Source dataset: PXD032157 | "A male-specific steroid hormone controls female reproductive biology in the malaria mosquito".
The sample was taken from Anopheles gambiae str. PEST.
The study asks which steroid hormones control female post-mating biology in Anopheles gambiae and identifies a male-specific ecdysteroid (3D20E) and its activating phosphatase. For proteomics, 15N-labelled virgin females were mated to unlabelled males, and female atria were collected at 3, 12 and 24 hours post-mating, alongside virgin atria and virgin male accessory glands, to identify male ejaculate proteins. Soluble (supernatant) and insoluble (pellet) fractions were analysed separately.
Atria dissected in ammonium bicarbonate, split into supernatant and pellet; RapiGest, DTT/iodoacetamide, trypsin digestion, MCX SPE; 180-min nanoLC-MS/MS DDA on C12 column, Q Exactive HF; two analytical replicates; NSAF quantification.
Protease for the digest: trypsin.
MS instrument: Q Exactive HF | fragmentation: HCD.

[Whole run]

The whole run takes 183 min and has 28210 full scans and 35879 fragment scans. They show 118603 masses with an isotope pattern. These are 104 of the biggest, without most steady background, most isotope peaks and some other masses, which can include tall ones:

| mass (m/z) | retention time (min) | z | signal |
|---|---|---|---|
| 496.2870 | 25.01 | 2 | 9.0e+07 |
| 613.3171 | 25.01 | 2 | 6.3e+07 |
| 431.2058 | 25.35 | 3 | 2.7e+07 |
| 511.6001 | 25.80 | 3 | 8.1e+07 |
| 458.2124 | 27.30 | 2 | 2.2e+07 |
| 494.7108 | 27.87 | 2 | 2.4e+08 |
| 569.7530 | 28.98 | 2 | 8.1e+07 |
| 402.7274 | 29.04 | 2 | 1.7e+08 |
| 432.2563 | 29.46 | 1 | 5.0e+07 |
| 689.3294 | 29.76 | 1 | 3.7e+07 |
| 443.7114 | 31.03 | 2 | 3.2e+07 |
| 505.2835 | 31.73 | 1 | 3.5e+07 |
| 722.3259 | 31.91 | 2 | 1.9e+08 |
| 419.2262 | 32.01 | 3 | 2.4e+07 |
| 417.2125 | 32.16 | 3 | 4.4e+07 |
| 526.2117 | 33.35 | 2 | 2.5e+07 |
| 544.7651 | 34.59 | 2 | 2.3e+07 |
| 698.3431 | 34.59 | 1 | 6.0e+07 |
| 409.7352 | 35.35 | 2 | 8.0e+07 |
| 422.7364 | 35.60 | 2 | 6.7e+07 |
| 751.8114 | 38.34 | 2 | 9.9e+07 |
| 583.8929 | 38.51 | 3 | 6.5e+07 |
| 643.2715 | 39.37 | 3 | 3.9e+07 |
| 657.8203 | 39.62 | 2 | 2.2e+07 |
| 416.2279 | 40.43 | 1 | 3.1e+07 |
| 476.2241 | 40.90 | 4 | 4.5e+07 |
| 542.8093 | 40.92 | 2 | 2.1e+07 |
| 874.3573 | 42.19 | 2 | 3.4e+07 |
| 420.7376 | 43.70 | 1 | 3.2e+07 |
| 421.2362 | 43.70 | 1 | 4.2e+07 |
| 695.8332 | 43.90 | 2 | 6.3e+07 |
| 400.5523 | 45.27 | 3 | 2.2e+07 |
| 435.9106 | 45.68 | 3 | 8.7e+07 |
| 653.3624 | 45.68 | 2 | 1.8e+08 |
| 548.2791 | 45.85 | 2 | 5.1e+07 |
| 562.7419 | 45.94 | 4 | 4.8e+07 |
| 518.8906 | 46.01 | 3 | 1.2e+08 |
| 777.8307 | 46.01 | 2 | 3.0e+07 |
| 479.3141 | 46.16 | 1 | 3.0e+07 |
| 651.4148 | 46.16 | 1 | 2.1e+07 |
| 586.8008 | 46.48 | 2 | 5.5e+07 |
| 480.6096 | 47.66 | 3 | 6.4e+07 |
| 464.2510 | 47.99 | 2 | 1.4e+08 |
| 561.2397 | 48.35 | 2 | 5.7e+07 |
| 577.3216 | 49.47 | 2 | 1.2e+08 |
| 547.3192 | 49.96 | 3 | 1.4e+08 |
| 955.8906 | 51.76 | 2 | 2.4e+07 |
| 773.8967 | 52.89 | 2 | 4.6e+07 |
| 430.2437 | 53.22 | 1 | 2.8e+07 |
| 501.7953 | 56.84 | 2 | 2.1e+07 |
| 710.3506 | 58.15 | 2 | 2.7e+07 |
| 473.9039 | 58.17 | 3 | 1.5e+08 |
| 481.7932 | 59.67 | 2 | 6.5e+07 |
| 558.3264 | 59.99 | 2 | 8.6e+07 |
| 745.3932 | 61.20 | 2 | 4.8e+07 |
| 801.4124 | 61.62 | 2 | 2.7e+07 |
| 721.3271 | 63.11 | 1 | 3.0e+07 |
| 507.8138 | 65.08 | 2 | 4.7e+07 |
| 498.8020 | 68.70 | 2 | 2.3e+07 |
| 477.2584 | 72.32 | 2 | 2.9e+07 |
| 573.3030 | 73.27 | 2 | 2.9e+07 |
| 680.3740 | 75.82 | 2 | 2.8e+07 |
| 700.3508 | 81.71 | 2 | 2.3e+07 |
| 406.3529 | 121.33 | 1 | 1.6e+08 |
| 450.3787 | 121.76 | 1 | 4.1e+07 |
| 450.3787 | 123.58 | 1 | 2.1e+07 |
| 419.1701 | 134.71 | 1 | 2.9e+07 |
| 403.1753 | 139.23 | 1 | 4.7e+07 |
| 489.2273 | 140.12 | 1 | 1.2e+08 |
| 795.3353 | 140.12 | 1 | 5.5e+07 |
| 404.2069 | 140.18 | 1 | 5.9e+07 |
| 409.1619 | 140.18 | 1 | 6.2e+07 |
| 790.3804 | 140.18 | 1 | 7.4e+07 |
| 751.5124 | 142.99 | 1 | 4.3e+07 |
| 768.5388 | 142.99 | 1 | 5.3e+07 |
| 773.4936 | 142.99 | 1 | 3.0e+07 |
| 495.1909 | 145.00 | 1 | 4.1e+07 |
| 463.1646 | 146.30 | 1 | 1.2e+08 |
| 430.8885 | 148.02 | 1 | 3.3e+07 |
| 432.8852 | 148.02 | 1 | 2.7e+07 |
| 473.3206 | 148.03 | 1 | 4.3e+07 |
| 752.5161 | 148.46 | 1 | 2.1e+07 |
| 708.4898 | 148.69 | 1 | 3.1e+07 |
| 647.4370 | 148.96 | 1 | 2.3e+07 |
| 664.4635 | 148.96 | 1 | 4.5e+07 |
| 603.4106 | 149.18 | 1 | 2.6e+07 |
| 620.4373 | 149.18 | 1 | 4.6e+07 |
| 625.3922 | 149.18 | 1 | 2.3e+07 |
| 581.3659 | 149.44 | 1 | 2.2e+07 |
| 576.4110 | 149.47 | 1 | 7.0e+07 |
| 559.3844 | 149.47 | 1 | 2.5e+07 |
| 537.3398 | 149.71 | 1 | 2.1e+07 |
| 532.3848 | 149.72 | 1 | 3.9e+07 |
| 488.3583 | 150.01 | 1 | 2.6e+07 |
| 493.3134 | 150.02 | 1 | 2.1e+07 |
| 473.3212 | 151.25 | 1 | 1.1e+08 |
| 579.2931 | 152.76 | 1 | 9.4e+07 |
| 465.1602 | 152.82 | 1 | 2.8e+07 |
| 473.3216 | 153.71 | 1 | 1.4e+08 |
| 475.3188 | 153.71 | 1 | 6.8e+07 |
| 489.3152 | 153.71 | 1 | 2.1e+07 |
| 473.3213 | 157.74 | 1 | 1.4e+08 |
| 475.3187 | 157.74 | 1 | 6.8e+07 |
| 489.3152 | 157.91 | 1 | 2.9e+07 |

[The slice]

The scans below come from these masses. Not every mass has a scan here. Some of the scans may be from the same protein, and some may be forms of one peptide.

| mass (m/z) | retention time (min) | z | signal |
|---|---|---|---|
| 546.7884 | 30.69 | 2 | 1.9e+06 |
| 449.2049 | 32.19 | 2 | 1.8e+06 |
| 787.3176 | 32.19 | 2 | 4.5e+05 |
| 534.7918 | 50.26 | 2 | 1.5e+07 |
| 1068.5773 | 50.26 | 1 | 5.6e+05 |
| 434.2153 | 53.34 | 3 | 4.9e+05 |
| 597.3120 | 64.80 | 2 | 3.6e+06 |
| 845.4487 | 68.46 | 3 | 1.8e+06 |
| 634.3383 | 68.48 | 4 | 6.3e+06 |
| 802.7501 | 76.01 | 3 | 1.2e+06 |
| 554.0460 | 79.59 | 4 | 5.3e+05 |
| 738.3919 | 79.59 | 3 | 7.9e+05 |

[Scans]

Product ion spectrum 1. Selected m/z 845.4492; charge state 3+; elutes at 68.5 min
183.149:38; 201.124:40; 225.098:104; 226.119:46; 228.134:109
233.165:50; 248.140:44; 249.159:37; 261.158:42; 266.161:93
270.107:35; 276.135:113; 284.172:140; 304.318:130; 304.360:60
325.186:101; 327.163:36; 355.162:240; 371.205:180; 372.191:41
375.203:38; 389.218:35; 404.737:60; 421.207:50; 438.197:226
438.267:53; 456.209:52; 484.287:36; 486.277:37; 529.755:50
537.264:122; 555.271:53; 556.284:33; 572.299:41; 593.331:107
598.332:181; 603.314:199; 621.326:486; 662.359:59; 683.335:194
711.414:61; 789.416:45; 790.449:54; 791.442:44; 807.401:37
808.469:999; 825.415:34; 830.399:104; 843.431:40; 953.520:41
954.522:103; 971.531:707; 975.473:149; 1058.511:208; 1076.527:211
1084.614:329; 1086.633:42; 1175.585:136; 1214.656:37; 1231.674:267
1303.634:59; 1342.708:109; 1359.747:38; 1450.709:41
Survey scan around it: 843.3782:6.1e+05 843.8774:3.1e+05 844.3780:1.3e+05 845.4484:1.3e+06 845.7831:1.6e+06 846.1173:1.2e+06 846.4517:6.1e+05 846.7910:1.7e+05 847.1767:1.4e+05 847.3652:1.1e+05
Call: KYESIPAGETVQFIYPINLSHK, near certain
Source protein: Transglutaminase (AGAP009099, D2K8K8)
Peak identities: 284.172 y2, 371.205 y3, 484.287 y4, 598.332 y5, 711.414 y6, 808.469 y7, 404.737 y7^2, 971.531 y8, 486.277 y8^2, 1084.614 y9, 1231.674 y10, 1359.747 y11, 421.207 b3, 621.326 b5, 789.416 b7, 975.473 b9, 1076.527 b10, 1175.585 b11, 1303.634 b12, 1450.709 b13, 266.161 y2-H2O, 790.449 y7-H2O, 791.442 y7-NH3, 953.520 y8-H2O, 1214.656 y10-NH3, 1342.708 y11-NH3, 603.314 b5-H2O, 1058.511 b10-H2O, 529.755 b10-H2O^2, 593.331 a5, 201.124 int SI, 225.098 int SH, 226.119 int PAG, 228.134 int VQ, 233.165 int FI-CO, 248.140 int QF-CO, 261.158 int FI, 276.135 int QF, 325.186 int PIN, 355.162 int PAGE, 375.203 int VQF, 389.218 int QFI, 456.209 int PAGET, 662.359 int PINLSH

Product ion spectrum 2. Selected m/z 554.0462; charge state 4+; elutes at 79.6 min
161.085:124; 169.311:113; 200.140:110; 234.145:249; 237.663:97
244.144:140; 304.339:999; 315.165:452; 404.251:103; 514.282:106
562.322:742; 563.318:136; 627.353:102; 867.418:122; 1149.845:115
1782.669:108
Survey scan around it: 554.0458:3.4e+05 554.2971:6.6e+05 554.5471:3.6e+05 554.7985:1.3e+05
Call: KADPYGFAKDFLAGGISAAVSK, toss-up
Source protein: ADP,ATP carrier protein 1 (AGAP006782, Q27238), if the peptide is right
Peak identities: 234.145 y2, 404.251 y4, 562.322 y6, 200.140 b2, 315.165 b3

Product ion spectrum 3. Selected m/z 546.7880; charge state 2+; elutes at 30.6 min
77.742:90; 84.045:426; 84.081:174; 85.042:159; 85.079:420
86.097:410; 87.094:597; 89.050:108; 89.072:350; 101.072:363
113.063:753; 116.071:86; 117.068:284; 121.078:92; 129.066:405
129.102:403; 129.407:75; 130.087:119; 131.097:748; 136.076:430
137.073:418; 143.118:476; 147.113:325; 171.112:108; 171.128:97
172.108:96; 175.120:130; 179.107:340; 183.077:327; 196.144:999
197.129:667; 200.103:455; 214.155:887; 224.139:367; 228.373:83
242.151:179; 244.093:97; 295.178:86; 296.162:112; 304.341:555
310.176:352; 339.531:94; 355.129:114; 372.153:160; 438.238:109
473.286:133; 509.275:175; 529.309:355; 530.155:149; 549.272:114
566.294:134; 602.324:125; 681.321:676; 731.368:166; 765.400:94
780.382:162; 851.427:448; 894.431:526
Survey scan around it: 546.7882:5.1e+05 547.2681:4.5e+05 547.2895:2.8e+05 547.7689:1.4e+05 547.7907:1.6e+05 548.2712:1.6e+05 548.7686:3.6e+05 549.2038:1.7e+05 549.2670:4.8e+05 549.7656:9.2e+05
Call: QIAVDQQYK, near certain
Source protein: a variant or close relative of ADP,ATP carrier protein 1 (AGAP006782, Q27238)
Peak identities: 147.113 y1, 310.176 y2, 438.238 y3, 566.294 y4, 681.321 y5, 780.382 y6, 851.427 y7, 242.151 b2, 129.102 y1-H2O, 130.087 y1-NH3, 549.272 y4-NH3, 224.139 b2-H2O, 295.178 b3-H2O, 296.162 b3-NH3, 509.275 b5-H2O, 101.072 a1, 214.155 a2, 372.153 int DQQ, 84.045 Q-NH3 immonium, 84.081 K-NH3 immonium, 86.097 L/I immonium, 136.076 Y immonium

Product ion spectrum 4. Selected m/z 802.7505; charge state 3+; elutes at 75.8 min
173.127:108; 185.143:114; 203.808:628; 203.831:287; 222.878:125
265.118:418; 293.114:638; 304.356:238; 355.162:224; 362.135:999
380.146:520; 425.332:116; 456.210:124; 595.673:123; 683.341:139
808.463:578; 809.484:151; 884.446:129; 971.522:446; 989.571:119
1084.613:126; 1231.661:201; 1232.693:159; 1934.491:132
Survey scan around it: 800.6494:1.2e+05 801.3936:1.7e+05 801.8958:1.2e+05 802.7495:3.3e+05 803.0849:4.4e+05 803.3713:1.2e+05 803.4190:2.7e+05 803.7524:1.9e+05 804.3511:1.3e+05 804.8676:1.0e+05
Relative to scan 1, this peptide measures about 128.10 Da lighter. Recurring here: that scan's y7, y8, y9 and y10. Moved by the same mass: that scan's b3 to 293.114 (b2 here).
Call: YESIPAGETVQFIYPINLSHK, very likely
Source protein: Transglutaminase (AGAP009099, D2K8K8)
Peak identities: 808.463 y7, 971.522 y8, 1084.613 y9, 1231.661 y10, 293.114 b2, 380.146 b3, 362.135 b3-H2O, 265.118 a2, 355.162 int PAGE, 456.210 int PAGET

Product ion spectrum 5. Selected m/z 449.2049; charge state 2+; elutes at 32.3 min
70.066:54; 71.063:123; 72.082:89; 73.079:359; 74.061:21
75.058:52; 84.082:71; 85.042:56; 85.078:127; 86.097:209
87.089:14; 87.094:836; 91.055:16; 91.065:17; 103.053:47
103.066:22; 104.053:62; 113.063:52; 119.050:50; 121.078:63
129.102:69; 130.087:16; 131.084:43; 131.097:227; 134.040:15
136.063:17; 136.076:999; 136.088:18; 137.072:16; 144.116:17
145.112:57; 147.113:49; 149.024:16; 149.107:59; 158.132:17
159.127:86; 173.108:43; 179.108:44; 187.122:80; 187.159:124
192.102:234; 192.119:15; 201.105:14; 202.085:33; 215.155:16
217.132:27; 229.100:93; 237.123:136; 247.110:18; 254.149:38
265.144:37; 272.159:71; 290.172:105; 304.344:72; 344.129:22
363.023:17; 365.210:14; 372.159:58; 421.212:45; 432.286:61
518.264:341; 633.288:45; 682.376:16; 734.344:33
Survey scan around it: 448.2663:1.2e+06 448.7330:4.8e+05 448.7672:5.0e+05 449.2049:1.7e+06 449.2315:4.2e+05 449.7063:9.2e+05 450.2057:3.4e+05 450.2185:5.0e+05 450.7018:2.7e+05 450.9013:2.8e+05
Call: YTDPME[+14.0157]K, very likely
Source protein: Transglutaminase (AGAP009099, D2K8K8)
Peak identities: 147.113 y1, 290.172 y2, 421.212 y3, 518.264 y4, 633.288 y5, 734.344 y6, 129.102 y1-H2O, 130.087 y1-NH3, 272.159 y2-H2O, 247.110 b2-H2O, 237.123 a2, 344.129 int DPM, 372.159 int PME[+14.0157], 70.066 P immonium, 74.061 T immonium, 84.082 K-NH3 immonium, 104.053 M immonium, 136.076 Y immonium

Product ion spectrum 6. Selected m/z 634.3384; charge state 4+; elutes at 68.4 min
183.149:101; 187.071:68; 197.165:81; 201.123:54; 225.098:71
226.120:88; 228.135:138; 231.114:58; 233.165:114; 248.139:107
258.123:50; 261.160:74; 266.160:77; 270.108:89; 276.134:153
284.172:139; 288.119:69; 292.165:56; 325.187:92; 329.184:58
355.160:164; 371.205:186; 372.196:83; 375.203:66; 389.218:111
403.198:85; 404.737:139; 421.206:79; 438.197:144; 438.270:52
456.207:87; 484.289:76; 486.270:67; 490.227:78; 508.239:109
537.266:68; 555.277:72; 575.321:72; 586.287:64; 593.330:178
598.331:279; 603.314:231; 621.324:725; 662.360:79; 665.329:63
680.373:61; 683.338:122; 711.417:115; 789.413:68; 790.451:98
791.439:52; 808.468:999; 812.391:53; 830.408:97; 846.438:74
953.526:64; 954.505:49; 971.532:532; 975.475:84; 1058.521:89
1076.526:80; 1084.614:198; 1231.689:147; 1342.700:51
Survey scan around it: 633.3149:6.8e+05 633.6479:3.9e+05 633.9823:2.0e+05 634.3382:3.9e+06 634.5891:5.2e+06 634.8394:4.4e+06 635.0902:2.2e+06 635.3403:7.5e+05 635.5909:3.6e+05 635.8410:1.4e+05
Same neutral mass as scan 1, in a different charge state and at about the same time. The peaks in common include that scan's y5, y6, y7, y7^2, y8, y8^2, y9 and y10.
Call: KYESIPAGETVQFIYPINLSHK, near certain
Source protein: Transglutaminase (AGAP009099, D2K8K8)
Peak identities: 284.172 y2, 371.205 y3, 484.289 y4, 598.331 y5, 711.417 y6, 808.468 y7, 404.737 y7^2, 971.532 y8, 486.270 y8^2, 1084.614 y9, 1231.689 y10, 680.373 y11^2, 292.165 b2, 421.206 b3, 508.239 b4, 621.324 b5, 789.413 b7, 846.438 b8, 975.475 b9, 1076.526 b10, 266.160 y2-H2O, 790.451 y7-H2O, 791.439 y7-NH3, 953.526 y8-H2O, 954.505 y8-NH3, 1342.700 y11-NH3, 403.198 b3-H2O, 490.227 b4-H2O, 603.314 b5-H2O, 1058.521 b10-H2O, 593.330 a5, 187.071 int GE, 201.123 int SI, 225.098 int SH, 226.120 int PAG, 228.135 int VQ, 233.165 int FI-CO, 248.139 int QF-CO, 261.160 int FI, 270.108 int GET-H2O, 276.134 int QF, 288.119 int GET, 325.187 int PIN, 329.184 int TVQ, 355.160 int PAGE, 375.203 int VQF, 389.218 int QFI, 438.270 int PINL, 456.207 int PAGET, 555.277 int PAGETV, 662.360 int PINLSH

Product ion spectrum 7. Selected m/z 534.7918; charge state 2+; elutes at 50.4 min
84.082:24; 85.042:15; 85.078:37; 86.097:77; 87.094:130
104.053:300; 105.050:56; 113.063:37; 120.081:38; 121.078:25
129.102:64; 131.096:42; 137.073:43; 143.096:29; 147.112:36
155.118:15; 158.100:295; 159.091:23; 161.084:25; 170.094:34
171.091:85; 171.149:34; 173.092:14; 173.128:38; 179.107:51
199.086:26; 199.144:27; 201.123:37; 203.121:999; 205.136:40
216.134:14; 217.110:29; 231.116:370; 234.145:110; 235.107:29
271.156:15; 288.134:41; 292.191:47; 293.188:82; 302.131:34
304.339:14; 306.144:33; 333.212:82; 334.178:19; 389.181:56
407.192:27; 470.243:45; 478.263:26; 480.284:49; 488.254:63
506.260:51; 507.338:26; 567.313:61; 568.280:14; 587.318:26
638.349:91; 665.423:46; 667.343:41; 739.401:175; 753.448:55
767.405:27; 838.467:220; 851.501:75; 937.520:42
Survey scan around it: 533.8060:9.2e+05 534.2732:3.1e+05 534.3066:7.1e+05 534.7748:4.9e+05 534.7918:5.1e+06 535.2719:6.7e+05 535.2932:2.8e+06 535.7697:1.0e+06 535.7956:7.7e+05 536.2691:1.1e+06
Call: MVVTASFVSK, near certain
Source protein: Transglutaminase (AGAP009099, D2K8K8)
Peak identities: 147.112 y1, 234.145 y2, 333.212 y3, 480.284 y4, 567.313 y5, 638.349 y6, 739.401 y7, 838.467 y8, 231.116 b2, 129.102 y1-H2O, 216.134 y2-H2O, 203.121 a2, 171.149 int VV-CO, 173.092 int TA, 173.128 int VT-CO, 199.144 int VV, 201.123 int VT, 235.107 int SF, 288.134 int ASF-H2O, 306.144 int ASF, 334.178 int SFV, 407.192 int TASF, 84.082 K-NH3 immonium, 104.053 M immonium, 120.081 F immonium

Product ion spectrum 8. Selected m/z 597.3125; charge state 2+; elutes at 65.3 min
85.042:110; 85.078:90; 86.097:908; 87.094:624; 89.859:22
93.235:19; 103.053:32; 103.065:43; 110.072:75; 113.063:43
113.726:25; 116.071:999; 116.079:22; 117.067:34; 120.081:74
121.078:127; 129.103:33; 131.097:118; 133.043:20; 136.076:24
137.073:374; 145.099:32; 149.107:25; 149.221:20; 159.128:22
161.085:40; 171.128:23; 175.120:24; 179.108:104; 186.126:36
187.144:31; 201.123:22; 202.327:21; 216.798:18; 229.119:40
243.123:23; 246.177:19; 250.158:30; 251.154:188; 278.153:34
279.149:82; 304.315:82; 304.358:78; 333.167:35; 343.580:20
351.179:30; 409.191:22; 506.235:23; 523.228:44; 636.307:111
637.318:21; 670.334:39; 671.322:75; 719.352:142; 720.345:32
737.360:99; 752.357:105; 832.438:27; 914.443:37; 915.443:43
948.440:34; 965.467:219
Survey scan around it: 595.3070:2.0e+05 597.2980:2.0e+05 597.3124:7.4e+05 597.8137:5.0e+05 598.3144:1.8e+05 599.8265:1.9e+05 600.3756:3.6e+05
Call: NVHGDLTIDIP, near certain
Source protein: Transglutaminase (AGAP009099, D2K8K8)
Peak identities: 116.071 y1, 351.179 b3, 523.228 b5, 636.307 b6, 737.360 b7, 965.467 b9, 333.167 b3-H2O, 719.352 b7-H2O, 832.438 b8-H2O, 948.440 b9-NH3, 186.126 a2, 201.123 int DL-CO, 229.119 int DL, 86.097 L/I immonium, 110.072 H immonium

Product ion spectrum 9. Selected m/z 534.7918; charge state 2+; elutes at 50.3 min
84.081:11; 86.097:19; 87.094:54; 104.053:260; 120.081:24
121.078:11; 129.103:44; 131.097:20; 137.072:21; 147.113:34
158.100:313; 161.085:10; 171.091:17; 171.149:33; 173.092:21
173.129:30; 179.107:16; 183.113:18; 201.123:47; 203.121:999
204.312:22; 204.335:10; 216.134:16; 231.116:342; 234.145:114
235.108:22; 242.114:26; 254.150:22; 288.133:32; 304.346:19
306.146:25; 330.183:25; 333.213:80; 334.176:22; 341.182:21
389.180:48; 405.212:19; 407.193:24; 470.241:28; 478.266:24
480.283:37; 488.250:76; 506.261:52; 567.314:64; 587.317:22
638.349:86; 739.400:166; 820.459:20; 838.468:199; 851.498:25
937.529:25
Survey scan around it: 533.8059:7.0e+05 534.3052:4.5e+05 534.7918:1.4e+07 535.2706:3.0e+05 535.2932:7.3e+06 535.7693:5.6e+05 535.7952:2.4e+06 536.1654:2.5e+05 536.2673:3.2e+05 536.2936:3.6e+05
The same precursor as scan 7 and at about the same time. Shared peaks include scan 7's y1, y2, y3, y4, y5, y6, y7 and y8.
Call: MVVTASFVSK, near certain
Source protein: Transglutaminase (AGAP009099, D2K8K8)
Peak identities: 147.113 y1, 234.145 y2, 333.213 y3, 480.283 y4, 567.314 y5, 638.349 y6, 739.400 y7, 838.468 y8, 937.529 y9, 231.116 b2, 330.183 b3, 129.103 y1-H2O, 216.134 y2-H2O, 820.459 y8-H2O, 203.121 a2, 173.092 int TA, 173.129 int VT-CO, 183.113 int VT-H2O, 201.123 int VT, 235.108 int SF, 288.133 int ASF-H2O, 306.146 int ASF, 334.176 int SFV, 405.212 int ASFV, 407.193 int TASF, 84.081 K-NH3 immonium, 104.053 M immonium, 120.081 F immonium

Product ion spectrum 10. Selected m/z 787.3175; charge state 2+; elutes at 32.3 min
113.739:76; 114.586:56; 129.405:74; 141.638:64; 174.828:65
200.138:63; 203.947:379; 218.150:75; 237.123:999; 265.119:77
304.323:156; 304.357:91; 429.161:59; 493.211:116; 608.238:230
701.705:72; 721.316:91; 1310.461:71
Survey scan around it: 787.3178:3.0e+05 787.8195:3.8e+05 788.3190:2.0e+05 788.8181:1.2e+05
Call: TYGNEC[+57.0215]QLDC[+57.0215]DAK, very likely
Source protein: Kazal-like domain-containing protein (A0A2Y9D2E2)
Peak identities: 218.150 y2, 493.211 y4, 608.238 y5, 721.316 y6, 265.119 b2, 200.138 y2-H2O, 237.123 a2

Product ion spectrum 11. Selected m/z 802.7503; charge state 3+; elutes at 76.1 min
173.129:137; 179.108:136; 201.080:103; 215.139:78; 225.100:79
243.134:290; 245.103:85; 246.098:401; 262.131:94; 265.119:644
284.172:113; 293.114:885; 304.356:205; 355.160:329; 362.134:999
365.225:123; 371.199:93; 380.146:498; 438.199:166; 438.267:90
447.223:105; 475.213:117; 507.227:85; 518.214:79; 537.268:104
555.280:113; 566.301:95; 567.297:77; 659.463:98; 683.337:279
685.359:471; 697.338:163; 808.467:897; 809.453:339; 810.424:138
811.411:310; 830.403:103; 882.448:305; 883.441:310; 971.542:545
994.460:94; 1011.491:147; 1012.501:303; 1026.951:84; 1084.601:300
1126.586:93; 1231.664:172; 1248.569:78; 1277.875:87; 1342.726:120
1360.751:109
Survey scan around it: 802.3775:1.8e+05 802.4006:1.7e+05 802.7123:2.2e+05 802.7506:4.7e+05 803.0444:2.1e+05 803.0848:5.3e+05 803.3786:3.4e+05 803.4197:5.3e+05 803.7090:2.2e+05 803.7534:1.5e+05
Same precursor as scan 4 and at about the same time. Shared peaks include scan 4's b2, b3, y7, y8, y9 and y10.
Call: YESIPAGETVQFIYPINLSHK, very likely
Source protein: Transglutaminase (AGAP009099, D2K8K8)
Peak identities: 284.172 y2, 371.199 y3, 808.467 y7, 971.542 y8, 1084.601 y9, 1231.664 y10, 293.114 b2, 380.146 b3, 1342.726 y11-NH3, 362.134 b3-H2O, 475.213 b4-H2O, 265.119 a2, 225.100 int SH, 355.160 int PAGE, 555.280 int PAGETV

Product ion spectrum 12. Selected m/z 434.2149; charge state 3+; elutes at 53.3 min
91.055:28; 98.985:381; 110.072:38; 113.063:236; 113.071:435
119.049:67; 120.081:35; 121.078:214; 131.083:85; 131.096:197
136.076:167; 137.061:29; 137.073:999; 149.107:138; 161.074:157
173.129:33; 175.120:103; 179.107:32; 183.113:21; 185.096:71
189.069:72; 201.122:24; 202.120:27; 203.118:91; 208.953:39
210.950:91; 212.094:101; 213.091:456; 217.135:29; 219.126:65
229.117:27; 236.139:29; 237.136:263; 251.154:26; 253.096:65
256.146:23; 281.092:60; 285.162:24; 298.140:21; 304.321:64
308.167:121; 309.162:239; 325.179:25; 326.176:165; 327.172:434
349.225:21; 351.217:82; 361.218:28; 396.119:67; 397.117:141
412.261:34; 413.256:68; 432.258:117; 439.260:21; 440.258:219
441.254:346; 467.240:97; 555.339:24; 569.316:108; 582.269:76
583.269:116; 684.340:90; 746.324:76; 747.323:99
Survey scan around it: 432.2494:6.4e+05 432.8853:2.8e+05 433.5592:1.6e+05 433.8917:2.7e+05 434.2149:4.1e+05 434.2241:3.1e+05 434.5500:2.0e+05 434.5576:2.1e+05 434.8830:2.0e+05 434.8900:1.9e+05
Call: GMLDSLDHASVR, very likely
Source protein: Cytochrome c1, heme protein, mitochondrial (1270149, Q7QIL1)
Peak identities: 175.120 y1, 361.218 y3, 432.258 y4, 569.316 y5, 285.162 y5^2, 684.340 y6, 189.069 b2, 161.074 a2, 110.072 H immonium

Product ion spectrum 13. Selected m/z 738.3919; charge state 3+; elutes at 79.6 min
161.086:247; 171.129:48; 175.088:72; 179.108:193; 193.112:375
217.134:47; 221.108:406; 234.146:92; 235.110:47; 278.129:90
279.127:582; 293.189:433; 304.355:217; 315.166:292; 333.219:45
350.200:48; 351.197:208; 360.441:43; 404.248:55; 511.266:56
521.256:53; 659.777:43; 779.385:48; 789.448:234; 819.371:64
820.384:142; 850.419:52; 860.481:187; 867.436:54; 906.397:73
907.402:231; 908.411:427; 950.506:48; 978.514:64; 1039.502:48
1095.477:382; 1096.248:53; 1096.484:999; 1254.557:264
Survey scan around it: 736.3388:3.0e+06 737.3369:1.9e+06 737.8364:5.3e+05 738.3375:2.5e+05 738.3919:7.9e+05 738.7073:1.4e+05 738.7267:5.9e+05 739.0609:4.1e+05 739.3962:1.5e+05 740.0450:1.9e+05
Call: KADPYGFAKDFLAGGISAAVSK, very likely
Source protein: ADP,ATP carrier protein 1 (AGAP006782, Q27238)
Peak identities: 234.146 y2, 333.219 y3, 404.248 y4, 789.448 y9, 860.481 y10, 315.166 b3, 779.385 b7, 850.419 b8, 978.514 b9

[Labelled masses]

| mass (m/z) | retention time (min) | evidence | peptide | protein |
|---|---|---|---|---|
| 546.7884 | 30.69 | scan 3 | QIAVDQQYK | a variant or close relative of AGAP006782 |
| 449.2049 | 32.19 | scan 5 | YTDPME[+14.0157]K | Transglutaminase (D2K8K8) |
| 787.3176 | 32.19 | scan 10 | TYGNEC[+57.0215]QLDC[+57.0215]DAK | Kazal-like domain-containing protein (A0A2Y9D2E2) |
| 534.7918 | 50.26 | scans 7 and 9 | MVVTASFVSK | Transglutaminase (D2K8K8) |
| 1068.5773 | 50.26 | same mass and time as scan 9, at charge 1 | MVVTASFVSK | Transglutaminase (D2K8K8) |
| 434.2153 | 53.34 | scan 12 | GMLDSLDHASVR | Cytochrome c1, heme protein, mitochondrial (Q7QIL1) |
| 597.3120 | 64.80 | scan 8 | NVHGDLTIDIP | Transglutaminase (D2K8K8) |
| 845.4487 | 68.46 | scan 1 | KYESIPAGETVQFIYPINLSHK | Transglutaminase (D2K8K8) |
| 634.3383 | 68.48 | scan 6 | KYESIPAGETVQFIYPINLSHK | Transglutaminase (D2K8K8) |
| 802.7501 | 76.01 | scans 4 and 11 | YESIPAGETVQFIYPINLSHK | Transglutaminase (D2K8K8) |
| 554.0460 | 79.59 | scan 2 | KADPYGFAKDFLAGGISAAVSK (uncertain) | AGAP006782, if the peptide is right |
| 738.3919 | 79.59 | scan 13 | KADPYGFAKDFLAGGISAAVSK | AGAP006782 |

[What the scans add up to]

- Scans 1, 4, 5, 6, 7, 8, 9 and 11: 5 peptides of Transglutaminase (AGAP009099, D2K8K8). These scans cover residues 694-722, 725-734 and 738-748 of its 748 residues.
- Scans 3 and 13: 2 peptides of ADP,ATP carrier protein 1 (AGAP006782, Q27238) or of its close relatives. Scan 2 may belong here too.